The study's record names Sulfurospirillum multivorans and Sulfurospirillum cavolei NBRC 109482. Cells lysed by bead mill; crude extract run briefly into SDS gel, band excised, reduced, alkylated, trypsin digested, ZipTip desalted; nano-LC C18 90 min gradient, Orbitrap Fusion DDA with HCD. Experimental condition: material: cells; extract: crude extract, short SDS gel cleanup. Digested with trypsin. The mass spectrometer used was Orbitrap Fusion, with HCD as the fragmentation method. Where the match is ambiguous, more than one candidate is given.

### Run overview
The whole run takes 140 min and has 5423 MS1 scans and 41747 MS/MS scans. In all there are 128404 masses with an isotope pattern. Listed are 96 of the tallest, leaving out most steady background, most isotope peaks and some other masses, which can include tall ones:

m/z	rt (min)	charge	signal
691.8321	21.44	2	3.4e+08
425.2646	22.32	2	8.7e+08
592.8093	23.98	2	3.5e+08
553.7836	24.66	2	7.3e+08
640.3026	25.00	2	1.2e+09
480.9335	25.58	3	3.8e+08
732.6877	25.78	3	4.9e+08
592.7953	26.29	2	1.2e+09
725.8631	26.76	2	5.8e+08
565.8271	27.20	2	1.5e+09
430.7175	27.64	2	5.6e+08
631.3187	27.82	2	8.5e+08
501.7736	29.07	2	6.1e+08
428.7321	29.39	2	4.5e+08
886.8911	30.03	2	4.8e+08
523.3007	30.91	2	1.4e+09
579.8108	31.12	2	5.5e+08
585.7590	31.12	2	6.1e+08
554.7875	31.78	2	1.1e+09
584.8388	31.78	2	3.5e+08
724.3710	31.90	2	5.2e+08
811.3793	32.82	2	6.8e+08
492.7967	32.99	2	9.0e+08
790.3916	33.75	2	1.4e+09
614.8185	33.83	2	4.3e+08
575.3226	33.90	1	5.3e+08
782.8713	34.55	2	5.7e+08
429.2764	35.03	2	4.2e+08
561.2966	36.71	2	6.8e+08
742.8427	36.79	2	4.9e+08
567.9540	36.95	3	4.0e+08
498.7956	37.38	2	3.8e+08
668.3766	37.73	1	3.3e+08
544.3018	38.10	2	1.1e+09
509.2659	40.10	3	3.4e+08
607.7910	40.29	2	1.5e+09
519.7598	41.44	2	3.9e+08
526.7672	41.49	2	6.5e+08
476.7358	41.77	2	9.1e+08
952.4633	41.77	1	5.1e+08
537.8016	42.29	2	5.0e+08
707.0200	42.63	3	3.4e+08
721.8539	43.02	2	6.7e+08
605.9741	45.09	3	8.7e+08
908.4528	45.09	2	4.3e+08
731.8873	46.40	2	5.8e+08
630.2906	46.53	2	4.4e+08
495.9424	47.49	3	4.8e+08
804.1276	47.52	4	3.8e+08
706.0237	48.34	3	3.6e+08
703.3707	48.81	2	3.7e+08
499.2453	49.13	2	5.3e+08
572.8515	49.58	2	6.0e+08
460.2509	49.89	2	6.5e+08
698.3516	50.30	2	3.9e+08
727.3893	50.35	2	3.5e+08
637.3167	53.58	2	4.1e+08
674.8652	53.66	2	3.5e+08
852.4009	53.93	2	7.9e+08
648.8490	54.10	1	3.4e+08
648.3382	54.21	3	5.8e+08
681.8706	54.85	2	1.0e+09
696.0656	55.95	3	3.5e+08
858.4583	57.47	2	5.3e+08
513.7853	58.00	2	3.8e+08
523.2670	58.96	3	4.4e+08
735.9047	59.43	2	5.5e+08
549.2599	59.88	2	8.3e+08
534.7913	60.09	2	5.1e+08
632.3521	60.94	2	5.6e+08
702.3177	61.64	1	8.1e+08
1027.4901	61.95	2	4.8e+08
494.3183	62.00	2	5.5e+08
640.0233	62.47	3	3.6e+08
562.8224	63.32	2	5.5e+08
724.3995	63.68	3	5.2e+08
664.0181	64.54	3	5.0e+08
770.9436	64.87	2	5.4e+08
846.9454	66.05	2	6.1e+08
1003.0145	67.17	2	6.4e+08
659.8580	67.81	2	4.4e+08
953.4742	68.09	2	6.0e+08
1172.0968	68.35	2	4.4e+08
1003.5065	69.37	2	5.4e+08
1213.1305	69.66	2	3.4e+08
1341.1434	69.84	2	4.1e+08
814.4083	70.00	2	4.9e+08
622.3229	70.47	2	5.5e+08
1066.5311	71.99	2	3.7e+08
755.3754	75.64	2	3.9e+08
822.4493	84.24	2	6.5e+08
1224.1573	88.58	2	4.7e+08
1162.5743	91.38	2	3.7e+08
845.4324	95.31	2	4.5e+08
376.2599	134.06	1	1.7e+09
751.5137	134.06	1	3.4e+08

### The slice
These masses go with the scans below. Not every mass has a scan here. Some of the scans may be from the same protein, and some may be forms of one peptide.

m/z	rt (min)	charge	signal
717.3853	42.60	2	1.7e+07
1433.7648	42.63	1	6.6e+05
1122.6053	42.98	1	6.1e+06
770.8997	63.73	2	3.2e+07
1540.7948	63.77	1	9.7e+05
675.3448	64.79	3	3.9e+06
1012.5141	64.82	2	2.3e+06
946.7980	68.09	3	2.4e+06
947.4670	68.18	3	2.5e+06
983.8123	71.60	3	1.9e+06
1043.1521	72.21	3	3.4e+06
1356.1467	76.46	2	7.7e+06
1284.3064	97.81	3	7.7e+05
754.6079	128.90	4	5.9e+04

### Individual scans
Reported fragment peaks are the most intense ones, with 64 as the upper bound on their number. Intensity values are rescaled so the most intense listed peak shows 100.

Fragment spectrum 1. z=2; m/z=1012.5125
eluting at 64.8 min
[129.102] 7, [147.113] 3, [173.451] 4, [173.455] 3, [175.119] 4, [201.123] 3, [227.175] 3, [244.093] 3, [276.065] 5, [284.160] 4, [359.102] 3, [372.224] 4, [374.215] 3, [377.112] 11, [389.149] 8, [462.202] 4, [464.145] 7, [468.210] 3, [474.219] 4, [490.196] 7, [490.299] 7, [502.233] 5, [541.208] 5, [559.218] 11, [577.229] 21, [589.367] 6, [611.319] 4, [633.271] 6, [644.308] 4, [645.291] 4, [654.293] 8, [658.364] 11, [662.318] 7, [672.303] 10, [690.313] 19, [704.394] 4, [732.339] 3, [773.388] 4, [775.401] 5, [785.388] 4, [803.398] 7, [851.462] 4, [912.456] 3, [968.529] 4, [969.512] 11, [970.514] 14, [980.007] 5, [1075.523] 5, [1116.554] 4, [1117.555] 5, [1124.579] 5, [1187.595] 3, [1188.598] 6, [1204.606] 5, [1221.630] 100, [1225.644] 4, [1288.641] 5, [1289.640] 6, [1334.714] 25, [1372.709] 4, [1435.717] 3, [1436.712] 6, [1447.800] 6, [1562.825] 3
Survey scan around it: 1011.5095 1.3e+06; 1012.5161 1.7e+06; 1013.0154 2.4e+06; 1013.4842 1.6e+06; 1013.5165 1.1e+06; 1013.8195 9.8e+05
Marked peaks:
  1221.630 y10
  1334.714 y11
  577.229 b5
  690.313 b6
  559.218 b5-H2O
  377.112 int(TC(+57.02)D)
  672.303 b6-H2O
  389.149 int(C(+57.02)DI)
  464.145 int(STC(+57.02)D)
  490.299 y4
  662.318 a6
  490.196 int(TC(+57.02)DI)
  129.102 y1-H2O
  803.398 b7
  589.367 y5
  1447.800 y12
  633.271 int(PLC(+57.02)FD)
  502.233 int(C(+57.02)DIL)
  276.065 int(C(+57.02)D)
  1204.606 y10-NH3
  775.401 a7
  1124.579 y9
  851.462 y7
  704.394 y6
  462.202 b4
  611.319 y10^2
  785.388 b7-H2O
  284.160 b3-H2O
  372.224 y3-NH3
  201.123 b2
  732.339 int(PLC(+57.02)FDV)
  912.456 y15^2
  359.102 int(TC(+57.02)D-H2O)
  147.113 y1
  227.175 int(IL)
  1562.825 y13
Peptide: LSTC(+57.02)DILPLC(+57.02)FDVTNKK (0.99)

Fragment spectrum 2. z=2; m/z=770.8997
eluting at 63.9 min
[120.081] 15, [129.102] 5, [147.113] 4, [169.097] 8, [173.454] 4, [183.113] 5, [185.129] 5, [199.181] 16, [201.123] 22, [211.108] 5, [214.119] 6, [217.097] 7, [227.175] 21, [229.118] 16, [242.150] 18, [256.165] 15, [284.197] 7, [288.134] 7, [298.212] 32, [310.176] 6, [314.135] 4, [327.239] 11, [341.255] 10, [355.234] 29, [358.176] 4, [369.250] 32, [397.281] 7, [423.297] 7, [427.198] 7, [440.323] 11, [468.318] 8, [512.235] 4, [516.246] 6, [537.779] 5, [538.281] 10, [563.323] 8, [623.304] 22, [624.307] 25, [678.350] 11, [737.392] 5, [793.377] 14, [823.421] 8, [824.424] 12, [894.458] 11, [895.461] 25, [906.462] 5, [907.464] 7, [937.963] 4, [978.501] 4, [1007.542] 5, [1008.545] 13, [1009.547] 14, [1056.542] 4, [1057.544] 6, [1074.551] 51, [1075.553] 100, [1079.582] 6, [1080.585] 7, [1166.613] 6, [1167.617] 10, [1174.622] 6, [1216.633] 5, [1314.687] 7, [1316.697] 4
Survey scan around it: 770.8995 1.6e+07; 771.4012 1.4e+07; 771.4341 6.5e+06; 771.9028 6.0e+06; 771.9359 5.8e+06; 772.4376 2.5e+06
Marked peaks:
  623.304 y5
  201.123 a2
  229.118 b2
  120.081 immonium F
  894.458 y8
  823.421 y7
  310.176 y2
  516.246 b5-H2O
  129.102 y1-H2O
  1007.542 y9
  211.108 b2-H2O
  147.113 y1
  358.176 b3-H2O
Peptide: EVFSAIASLPSEYK (0.99)
Probably co-isolated: LLAAVPAINDMATIK, 2+, precursor 770.94. Ions: b2 227.175, b3 298.212, b4 369.250, b5 468.318, y5 563.323, y6 678.350

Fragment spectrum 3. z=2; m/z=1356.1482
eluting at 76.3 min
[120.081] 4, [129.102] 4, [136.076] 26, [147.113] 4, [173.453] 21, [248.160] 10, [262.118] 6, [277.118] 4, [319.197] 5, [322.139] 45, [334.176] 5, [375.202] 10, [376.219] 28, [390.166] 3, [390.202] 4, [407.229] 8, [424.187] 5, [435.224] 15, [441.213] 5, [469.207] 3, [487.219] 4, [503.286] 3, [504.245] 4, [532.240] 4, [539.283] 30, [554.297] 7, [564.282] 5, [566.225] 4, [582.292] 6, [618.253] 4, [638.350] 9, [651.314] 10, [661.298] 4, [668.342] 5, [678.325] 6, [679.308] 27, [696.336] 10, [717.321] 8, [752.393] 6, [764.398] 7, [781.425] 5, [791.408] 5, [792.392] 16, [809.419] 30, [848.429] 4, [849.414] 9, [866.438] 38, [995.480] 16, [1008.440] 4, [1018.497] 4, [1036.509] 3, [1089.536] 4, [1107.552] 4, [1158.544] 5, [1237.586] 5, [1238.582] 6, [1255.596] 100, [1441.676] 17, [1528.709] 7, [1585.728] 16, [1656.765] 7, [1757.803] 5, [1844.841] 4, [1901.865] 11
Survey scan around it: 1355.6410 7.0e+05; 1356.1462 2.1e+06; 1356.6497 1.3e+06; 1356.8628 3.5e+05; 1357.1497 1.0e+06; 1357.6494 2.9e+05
Marked peaks:
  1255.596 y12
  322.139 b3
  866.438 b8
  539.283 y5
  809.419 b7
  376.219 y4
  679.308 b6-NH3
  136.076 immonium Y
  1441.676 y13
  995.480 y10
  1585.728 y15
  792.392 b7-NH3
  435.224 b4
  1901.865 b18
  375.202 int(IFN)
  696.336 b6
  248.160 y2
  849.414 b8-NH3
  638.350 y6
  407.229 a4
  1656.765 y16
  1528.709 y14
  554.297 a5
  582.292 b5
  1238.582 y12-H2O iso1
  752.393 y7
  678.325 b6-H2O
  262.118 int(FN)
  668.342 a6
  791.408 b7-H2O
  781.425 a7
  319.197 y3
  334.176 int(GYI)
  1158.544 y11
  1237.586 y12-H2O
  564.282 b5-H2O
  1757.803 y17
  147.113 y1
  1107.552 b11-H2O
  129.102 y1-H2O
  618.253 int(PYEGGN)
  120.081 immonium F
  1844.841 b17
  848.429 b8-H2O
  390.166 int(PYE)
  1036.509 b10-H2O
Peptide: TGYIFNLGSTAGSWPYEGGNVYGATK at M+1 (0.99)

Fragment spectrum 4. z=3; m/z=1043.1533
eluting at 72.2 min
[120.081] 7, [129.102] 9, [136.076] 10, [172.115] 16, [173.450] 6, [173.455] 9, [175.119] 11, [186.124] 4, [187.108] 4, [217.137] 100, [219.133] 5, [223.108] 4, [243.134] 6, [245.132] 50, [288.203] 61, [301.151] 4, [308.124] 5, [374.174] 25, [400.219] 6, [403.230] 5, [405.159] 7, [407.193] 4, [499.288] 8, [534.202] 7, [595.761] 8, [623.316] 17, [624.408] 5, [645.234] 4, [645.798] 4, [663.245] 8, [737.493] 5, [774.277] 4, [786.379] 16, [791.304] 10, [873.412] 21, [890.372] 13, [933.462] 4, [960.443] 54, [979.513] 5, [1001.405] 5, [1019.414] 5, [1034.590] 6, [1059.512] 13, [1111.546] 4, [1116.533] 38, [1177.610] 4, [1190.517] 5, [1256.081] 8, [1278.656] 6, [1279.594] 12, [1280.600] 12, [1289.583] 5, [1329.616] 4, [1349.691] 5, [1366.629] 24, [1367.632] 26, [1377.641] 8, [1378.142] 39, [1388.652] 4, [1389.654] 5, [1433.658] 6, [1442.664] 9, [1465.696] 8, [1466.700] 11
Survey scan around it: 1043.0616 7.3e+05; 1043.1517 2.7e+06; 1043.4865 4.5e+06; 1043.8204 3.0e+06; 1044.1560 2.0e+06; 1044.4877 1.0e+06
Marked peaks:
  217.137 a2
  288.203 y2
  960.443 y8
  245.132 b2
  1116.533 y10
  1367.632 y12 iso1
  374.174 b3
  1366.629 y12
  873.412 y7
  623.316 y5
  786.379 y6
  1059.512 y9
  1280.600 y11 iso1
  1279.594 y11
  175.119 y1
  1466.700 y13 iso1
  791.304 int(PFC(+57.02)EEQ)
  136.076 immonium Y
  1377.641 y24^2
  1465.696 y13
  663.245 int(PFC(+57.02)EE)
  120.081 immonium F
  405.159 int(PFC(+57.02))
  534.202 int(EPFC(+57.02))
  400.219 int(VGKD)
  243.134 int(IE)
  1433.658 y25-NH3^2
  308.124 int(SYG)
  403.230 y3
  301.151 int(GKD)
  186.124 int(GK)
  407.193 int(VSYG)
  187.108 int(VS)
Peptide: MIEPFC(+57.02)EEQVGKDVVSYGVSSYGYDIR (0.99)

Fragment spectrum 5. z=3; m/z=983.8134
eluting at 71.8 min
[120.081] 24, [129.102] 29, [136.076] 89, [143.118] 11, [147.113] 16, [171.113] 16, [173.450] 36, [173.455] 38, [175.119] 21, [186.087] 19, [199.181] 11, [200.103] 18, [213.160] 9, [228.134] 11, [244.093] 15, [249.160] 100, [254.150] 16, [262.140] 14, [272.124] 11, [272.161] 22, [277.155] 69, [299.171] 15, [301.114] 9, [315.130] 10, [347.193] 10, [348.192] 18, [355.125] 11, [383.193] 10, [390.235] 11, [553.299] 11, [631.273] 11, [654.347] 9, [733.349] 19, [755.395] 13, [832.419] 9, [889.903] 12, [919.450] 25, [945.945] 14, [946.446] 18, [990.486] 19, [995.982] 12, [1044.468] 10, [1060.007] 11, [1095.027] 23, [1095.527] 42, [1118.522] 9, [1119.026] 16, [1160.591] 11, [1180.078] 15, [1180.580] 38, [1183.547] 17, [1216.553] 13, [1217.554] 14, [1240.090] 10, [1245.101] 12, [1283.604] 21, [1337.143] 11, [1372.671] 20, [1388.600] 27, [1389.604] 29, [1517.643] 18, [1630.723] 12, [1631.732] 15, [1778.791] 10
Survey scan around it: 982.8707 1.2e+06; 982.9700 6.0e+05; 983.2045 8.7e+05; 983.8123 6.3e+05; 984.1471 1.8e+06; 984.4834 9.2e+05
Marked peaks:
  249.160 a2
  136.076 immonium Y
  277.155 b2
  1095.527 y19^2 iso1
  1180.580 y21^2 iso1
  129.102 y1-H2O
  1389.604 y12 iso1
  1388.600 y12
  120.081 immonium F
  1095.027 y19^2
  186.087 int(AN)
  200.103 int(AQ)
  1517.643 y13
  946.446 y16^2 iso1
  348.192 b3
  171.113 int(GI)
  147.113 y1
  1631.732 y14 iso1
  244.093 int(NE)
  1180.078 y21^2
  299.171 int(AQV)
  1217.554 y10 iso1
  262.140 y2
  945.945 y16^2
  755.395 y6
  1216.553 y10
  1630.723 y14
  390.235 y3
  631.273 b6-NH3
  553.299 y4
  1337.143 y24^2
  228.134 int(QV)
  143.118 int(GI-CO)
  1044.468 y8
  315.130 int(ANE)
  654.347 y5
  301.114 int(NEG)
  213.160 int(VL)
  832.419 b8
Peptide: IYANEGIAQVLFLEGDTAC(+57.02)ETTYKDK (0.99)

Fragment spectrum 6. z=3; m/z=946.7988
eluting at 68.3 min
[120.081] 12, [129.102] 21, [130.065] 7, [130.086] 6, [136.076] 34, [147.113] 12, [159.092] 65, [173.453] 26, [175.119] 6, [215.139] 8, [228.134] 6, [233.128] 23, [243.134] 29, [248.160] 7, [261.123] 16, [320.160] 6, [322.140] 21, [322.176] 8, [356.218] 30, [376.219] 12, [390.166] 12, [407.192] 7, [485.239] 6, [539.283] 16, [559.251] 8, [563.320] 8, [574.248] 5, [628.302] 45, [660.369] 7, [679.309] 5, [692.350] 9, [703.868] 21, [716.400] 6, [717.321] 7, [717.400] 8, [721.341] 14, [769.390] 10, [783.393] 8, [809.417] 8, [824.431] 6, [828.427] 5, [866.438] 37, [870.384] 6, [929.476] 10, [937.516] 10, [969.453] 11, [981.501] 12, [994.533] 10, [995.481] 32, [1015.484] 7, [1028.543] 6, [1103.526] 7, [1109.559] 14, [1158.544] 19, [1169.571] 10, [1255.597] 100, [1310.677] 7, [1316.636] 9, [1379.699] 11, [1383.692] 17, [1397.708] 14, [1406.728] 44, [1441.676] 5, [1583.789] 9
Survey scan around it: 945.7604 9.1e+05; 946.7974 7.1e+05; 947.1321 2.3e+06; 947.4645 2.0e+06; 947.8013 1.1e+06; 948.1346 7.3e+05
Marked peaks:
  1255.597 y12
  159.092 immonium W
  628.302 y12^2
  866.438 y9
  136.076 immonium Y
  995.481 y10
  233.128 int(PY-CO)
  129.102 y1-H2O
  322.140 int(TGY)
  1158.544 y11
  261.123 int(PY)
  539.283 y5
  721.341 y13^2
  1397.708 b14
  376.219 y4
  120.081 immonium F
  390.166 int(PYE)
  147.113 y1
  1379.699 b14-H2O
  937.516 b8
  994.533 b9
  1583.789 b15
  563.320 b5
  783.393 b15-H2O^2
  809.417 y8
  1015.484 b19^2
  1310.677 b13
  248.160 y2
  320.160 int(VYG)
  228.134 int(NL)
  130.086 y1-NH3
  824.431 b7
  1441.676 y13
Peptide: KTGYIFNLGSTAGSWPYEGGNVYGATK (0.99)

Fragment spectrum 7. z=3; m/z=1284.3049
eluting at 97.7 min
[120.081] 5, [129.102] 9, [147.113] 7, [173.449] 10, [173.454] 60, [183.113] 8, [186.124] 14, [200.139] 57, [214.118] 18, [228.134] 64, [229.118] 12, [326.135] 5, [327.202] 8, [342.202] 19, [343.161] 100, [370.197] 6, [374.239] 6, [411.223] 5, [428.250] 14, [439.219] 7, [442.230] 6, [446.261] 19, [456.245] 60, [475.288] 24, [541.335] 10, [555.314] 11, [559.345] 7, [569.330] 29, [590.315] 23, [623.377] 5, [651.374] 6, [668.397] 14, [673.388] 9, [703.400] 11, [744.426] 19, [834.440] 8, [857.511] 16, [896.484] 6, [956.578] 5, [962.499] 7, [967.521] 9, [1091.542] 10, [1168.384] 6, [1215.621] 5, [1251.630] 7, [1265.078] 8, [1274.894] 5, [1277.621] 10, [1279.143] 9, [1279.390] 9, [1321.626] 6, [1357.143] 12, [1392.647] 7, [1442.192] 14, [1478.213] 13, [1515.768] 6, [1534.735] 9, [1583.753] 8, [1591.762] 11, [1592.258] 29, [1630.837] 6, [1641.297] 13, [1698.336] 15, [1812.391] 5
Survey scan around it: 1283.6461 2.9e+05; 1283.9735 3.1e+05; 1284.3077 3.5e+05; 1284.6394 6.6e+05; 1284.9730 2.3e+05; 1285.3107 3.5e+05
Marked peaks:
  343.161 b3
  228.134 b2
  456.245 b4
  200.139 a2
  569.330 b5
  1592.258 y29^2 iso1
  475.288 y4
  590.315 y5
  342.202 int(IDI)
  214.118 int(VN)
  1442.192 y26^2
  186.124 int(VN-CO)
  428.250 a4
  668.397 b6
  1641.297 y30^2
  229.118 int(ID)
  1357.143 y24^2
  1591.762 y29^2
  703.400 y6
  541.335 a5
  1091.542 y9
  1277.621 y10
  1534.735 y28^2
  129.102 y1-H2O
  967.521 b9
  1265.078 y22^2
  327.202 int(LVN)
  834.440 y7
  1392.647 y11
  962.499 y8
  147.113 y1
  439.219 b4-NH3
  651.374 b6-NH3
  1321.626 y23^2
  374.239 y3
  896.484 b8
  326.135 b3-NH3
Peptide: NIDILVNNAGLALGLEHANEASLDDWEQMIDTNIK at M+1 (0.99)

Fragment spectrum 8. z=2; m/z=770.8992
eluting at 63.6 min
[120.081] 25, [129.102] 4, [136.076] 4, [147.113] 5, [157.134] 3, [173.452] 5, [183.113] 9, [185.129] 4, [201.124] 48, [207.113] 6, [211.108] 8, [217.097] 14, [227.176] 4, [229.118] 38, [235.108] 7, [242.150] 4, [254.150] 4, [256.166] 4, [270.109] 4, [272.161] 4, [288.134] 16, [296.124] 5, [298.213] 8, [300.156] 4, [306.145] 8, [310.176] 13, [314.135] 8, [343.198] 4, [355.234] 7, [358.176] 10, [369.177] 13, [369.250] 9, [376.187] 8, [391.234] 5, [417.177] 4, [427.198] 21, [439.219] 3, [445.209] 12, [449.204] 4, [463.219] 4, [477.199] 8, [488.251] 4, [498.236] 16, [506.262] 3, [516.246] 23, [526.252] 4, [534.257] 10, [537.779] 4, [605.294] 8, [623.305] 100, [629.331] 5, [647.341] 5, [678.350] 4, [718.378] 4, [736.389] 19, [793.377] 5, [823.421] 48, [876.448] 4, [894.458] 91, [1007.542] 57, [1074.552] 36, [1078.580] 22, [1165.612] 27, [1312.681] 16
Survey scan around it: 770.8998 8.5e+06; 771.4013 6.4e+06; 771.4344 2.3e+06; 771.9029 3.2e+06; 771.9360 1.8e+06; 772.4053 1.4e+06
The same precursor as scan 2 and at about the same time. The peaks in common include scan 2's b2, y1, y2, y5, y7, y8 and y9.
Marked peaks:
  623.305 y5
  894.458 y8
  1007.542 y9
  823.421 y7
  201.124 a2
  229.118 b2
  1165.612 y11
  120.081 immonium F
  516.246 b5-H2O
  1078.580 y10
  736.389 y6
  288.134 int(FSA-H2O)
  1312.681 y12
  217.097 int(FS-H2O)
  310.176 y2
  445.209 b4-H2O
  358.176 b3-H2O
  534.257 b5
  314.135 int(PSE)
  477.199 int(PSEY)
  605.294 y5-H2O
  211.108 b2-H2O
  376.187 b3
  306.145 int(FSA)
  235.108 int(FS)
  207.113 int(FS-CO)
  147.113 y1
  296.124 int(PSE-H2O)
  629.331 b6-H2O
  647.341 b6
  526.252 y4
  876.448 y8-H2O
  256.166 int(AIA)
  272.161 int(SAI)
  129.102 y1-H2O
  463.219 b4
  185.129 int(AI)
  136.076 immonium Y
  718.378 b7
  343.198 int(SAIA)
  254.150 int(SAI-H2O)
  157.134 int(AI-CO)
  439.219 y3
  506.262 a5
Peptide: EVFSAIASLPSEYK (0.99)

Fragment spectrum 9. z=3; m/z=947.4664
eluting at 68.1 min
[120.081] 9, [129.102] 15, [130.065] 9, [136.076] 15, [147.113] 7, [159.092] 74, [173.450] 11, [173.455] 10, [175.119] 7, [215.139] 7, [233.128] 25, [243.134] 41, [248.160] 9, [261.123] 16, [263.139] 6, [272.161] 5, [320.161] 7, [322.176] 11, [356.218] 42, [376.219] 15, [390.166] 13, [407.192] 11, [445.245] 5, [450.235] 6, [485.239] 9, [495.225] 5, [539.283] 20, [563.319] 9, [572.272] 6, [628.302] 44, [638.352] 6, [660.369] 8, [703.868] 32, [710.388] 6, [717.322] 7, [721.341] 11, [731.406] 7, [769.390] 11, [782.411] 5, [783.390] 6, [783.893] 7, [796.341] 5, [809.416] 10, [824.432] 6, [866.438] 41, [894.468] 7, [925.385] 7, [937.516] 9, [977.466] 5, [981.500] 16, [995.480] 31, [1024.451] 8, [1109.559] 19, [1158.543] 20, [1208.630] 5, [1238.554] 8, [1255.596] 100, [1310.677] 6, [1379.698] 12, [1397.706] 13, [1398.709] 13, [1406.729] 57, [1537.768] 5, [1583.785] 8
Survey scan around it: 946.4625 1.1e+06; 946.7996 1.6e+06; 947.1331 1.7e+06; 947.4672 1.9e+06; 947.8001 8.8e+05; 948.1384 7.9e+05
Marked peaks:
  1255.596 y12
  159.092 immonium W
  628.302 y12^2
  866.438 y9
  995.480 y10
  233.128 int(PY-CO)
  539.283 y5
  1158.543 y11
  261.123 int(PY)
  376.219 y4
  129.102 y1-H2O
  136.076 immonium Y
  390.166 int(PYE)
  1398.709 b14 iso1
  1397.706 b14
  1379.698 b14-H2O
  721.341 y13^2
  809.416 y8
  563.319 b5
  248.160 y2
  120.081 immonium F
  937.516 b8
  1583.785 b15
  783.893 b15-H2O^2 iso1
  147.113 y1
  320.161 int(VYG)
  638.352 y6
  1310.677 b13
  824.432 b7
  710.388 b6
  263.139 int(VY)
  783.390 b15-H2O^2
  450.235 b4
  977.466 y10-H2O
Peptide: KTGYIFNLGSTAGSWPYEGGNVYGATK at M+2 (0.99)

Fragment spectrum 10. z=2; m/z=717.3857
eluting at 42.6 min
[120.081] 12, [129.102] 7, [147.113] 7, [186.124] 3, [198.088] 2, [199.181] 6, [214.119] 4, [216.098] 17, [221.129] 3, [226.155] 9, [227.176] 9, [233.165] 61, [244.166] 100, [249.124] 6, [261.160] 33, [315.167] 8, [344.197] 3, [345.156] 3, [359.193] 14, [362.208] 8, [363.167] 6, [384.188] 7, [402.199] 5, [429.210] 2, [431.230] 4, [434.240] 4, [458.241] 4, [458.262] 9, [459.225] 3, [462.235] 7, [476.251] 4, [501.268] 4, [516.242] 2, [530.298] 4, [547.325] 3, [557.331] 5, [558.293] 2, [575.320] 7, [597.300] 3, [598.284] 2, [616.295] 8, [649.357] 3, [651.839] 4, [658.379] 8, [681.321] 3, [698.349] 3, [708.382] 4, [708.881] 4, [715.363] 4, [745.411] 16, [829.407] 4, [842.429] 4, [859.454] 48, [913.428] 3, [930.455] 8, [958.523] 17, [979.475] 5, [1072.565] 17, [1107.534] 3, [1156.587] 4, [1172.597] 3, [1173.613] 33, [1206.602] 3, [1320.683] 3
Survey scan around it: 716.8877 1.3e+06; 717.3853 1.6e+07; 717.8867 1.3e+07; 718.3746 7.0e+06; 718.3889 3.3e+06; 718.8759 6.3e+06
Marked peaks:
  244.166 y2
  233.165 a2
  859.454 y8
  261.160 b2
  1173.613 y11
  216.098 int(TN)
  958.523 y9
  1072.565 y10
  745.411 y7
  359.193 y3
  120.081 immonium F
  458.262 y4
  226.155 y2-H2O
  658.379 y6
  315.167 int(TNV)
  362.208 b3
  147.113 y1
  575.320 b5
  462.235 int(FTNV)
  129.102 y1-H2O
  363.167 int(FTN)
  249.124 int(FT)
  557.331 y5
  402.199 int(VNST)
  651.839 y12-H2O^2
  458.241 b4-H2O
  214.119 int(NV)
  708.881 precursor-NH3^2
  708.382 precursor-H2O^2
  476.251 b4
  1156.587 y11-NH3
  842.429 y8-NH3
  1320.683 y12
  186.124 int(NV-CO)
  459.225 b4-NH3
  221.129 int(FT-CO)
  344.197 b3-H2O
  1172.597 b11-H2O
  547.325 a5
  345.156 int(FTN-H2O)
  429.210 int(TNVN)
  558.293 b5-NH3
  198.088 int(TN-H2O)
Peptide: IFTNVNSTVVDPK (0.99)

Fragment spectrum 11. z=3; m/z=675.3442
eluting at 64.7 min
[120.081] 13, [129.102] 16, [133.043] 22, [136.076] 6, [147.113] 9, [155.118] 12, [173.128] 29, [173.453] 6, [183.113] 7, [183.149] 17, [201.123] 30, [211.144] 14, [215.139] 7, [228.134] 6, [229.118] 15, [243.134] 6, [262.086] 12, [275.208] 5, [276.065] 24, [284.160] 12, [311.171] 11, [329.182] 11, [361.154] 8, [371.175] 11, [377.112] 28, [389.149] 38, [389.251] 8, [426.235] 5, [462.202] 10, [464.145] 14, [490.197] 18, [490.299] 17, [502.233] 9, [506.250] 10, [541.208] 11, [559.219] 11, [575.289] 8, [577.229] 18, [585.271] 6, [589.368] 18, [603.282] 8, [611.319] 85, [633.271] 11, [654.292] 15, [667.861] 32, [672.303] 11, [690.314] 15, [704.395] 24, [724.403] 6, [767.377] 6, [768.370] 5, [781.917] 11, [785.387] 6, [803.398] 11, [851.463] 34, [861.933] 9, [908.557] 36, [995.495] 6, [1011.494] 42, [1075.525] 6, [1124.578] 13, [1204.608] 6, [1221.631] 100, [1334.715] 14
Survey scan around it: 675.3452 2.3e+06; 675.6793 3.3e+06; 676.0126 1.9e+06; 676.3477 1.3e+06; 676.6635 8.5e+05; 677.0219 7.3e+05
The same neutral mass as scan 1, at another charge and at about the same time. Recurring here: scan 1's y4, y5, y6, y7, y9, y10, y10^2 and y11.
Marked peaks:
  1221.631 y10
  611.319 y10^2
  1011.494 y8
  389.149 int(C(+57.02)DI)
  851.463 y7
  667.861 y11^2
  201.123 b2
  173.128 a2
  377.112 int(TC(+57.02)D)
  704.395 y6
  276.065 int(C(+57.02)D)
  133.043 immonium C(cam)
  577.229 b5
  589.368 y5
  490.197 int(TC(+57.02)DI)
  490.299 y4
  183.149 int(LP-CO)
  129.102 y1-H2O
  690.314 b6
  229.118 int(DI)
  464.145 int(STC(+57.02)D)
  211.144 int(LP)
  1334.715 y11
  120.081 immonium F
  1124.578 y9
  262.086 int(TC(+57.02))
  284.160 b3-H2O
  781.917 y13^2
  371.175 int(PLC(+57.02))
  633.271 int(PLC(+57.02)FD)
  559.219 b5-H2O
  803.398 b7
  672.303 b6-H2O
  506.250 y8^2
  462.202 b4
  502.233 int(C(+57.02)DIL)
  147.113 y1
  861.933 y14^2
  389.251 y3
  183.113 b2-H2O
  724.403 y12^2
  785.387 b7-H2O
  1204.608 y10-NH3
  275.208 y2
  426.235 y7^2
Peptide: LSTC(+57.02)DILPLC(+57.02)FDVTNKK (0.99)

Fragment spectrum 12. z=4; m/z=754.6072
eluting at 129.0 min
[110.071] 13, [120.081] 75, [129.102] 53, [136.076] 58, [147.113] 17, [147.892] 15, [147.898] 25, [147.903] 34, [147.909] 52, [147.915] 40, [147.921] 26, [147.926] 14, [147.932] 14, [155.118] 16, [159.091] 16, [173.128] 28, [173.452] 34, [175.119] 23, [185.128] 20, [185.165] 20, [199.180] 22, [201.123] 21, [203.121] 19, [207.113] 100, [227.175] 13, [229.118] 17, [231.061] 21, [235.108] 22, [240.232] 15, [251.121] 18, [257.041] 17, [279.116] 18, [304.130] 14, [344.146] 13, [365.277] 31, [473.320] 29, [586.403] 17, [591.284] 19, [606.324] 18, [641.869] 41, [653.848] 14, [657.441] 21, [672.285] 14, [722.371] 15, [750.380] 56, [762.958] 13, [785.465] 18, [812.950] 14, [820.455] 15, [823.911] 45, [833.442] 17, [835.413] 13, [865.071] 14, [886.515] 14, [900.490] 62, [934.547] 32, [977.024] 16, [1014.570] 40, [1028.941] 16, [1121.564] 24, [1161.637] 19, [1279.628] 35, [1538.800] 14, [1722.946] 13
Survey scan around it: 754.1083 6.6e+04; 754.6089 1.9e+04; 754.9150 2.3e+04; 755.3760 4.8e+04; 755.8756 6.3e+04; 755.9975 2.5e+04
Marked peaks: none made
Peptide: unidentified

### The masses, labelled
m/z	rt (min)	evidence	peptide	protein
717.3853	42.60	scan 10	IFTNVNSTVVDPK	dcd
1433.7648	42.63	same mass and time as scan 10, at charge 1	IFTNVNSTVVDPK	dcd
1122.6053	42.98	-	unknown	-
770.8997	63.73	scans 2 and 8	EVFSAIASLPSEYK	Short-chain dehydrogenase/reductase subgroup 5 family protein (A0AA86ALL1)
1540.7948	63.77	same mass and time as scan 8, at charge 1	EVFSAIASLPSEYK	Short-chain dehydrogenase/reductase subgroup 5 family protein (A0AA86ALL1)
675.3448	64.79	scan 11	LSTC(+57.02)DILPLC(+57.02)FDVTNKK	Short-chain dehydrogenase/reductase subgroup 5 family protein (A0AA86ALL1)
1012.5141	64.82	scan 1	LSTC(+57.02)DILPLC(+57.02)FDVTNKK	Short-chain dehydrogenase/reductase subgroup 5 family protein (A0AA86ALL1)
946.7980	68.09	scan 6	KTGYIFNLGSTAGSWPYEGGNVYGATK	Short-chain dehydrogenase/reductase subgroup 5 family protein (A0AA86ALL1)
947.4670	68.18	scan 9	KTGYIFNLGSTAGSWPYEGGNVYGATK at M+2	Short-chain dehydrogenase/reductase subgroup 5 family protein (A0AA86ALL1)
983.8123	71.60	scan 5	IYANEGIAQVLFLEGDTAC(+57.02)ETTYKDK	dcd
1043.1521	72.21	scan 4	MIEPFC(+57.02)EEQVGKDVVSYGVSSYGYDIR	dcd
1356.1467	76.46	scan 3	TGYIFNLGSTAGSWPYEGGNVYGATK at M+1	Short-chain dehydrogenase/reductase subgroup 5 family protein (A0AA86ALL1)
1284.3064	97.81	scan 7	NIDILVNNAGLALGLEHANEASLDDWEQMIDTNIK at M+1	Short-chain dehydrogenase/reductase subgroup 5 family protein (A0AA86ALL1)
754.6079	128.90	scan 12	unknown	-

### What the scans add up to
- Scans 1, 2, 3, 6, 7, 8, 9 and 11: 5 peptides of Short-chain dehydrogenase/reductase subgroup 5 family protein (SMUL_0460, A0AA86ALL1). These scans cover residues 46-111 and 128-154 of its 251 residues.
- Scans 4, 5 and 10: 3 peptides of dCTP deaminase (dcd, A0AA86AQ32). These scans cover residues 18-44, 51-63 and 144-169 of its 186 residues.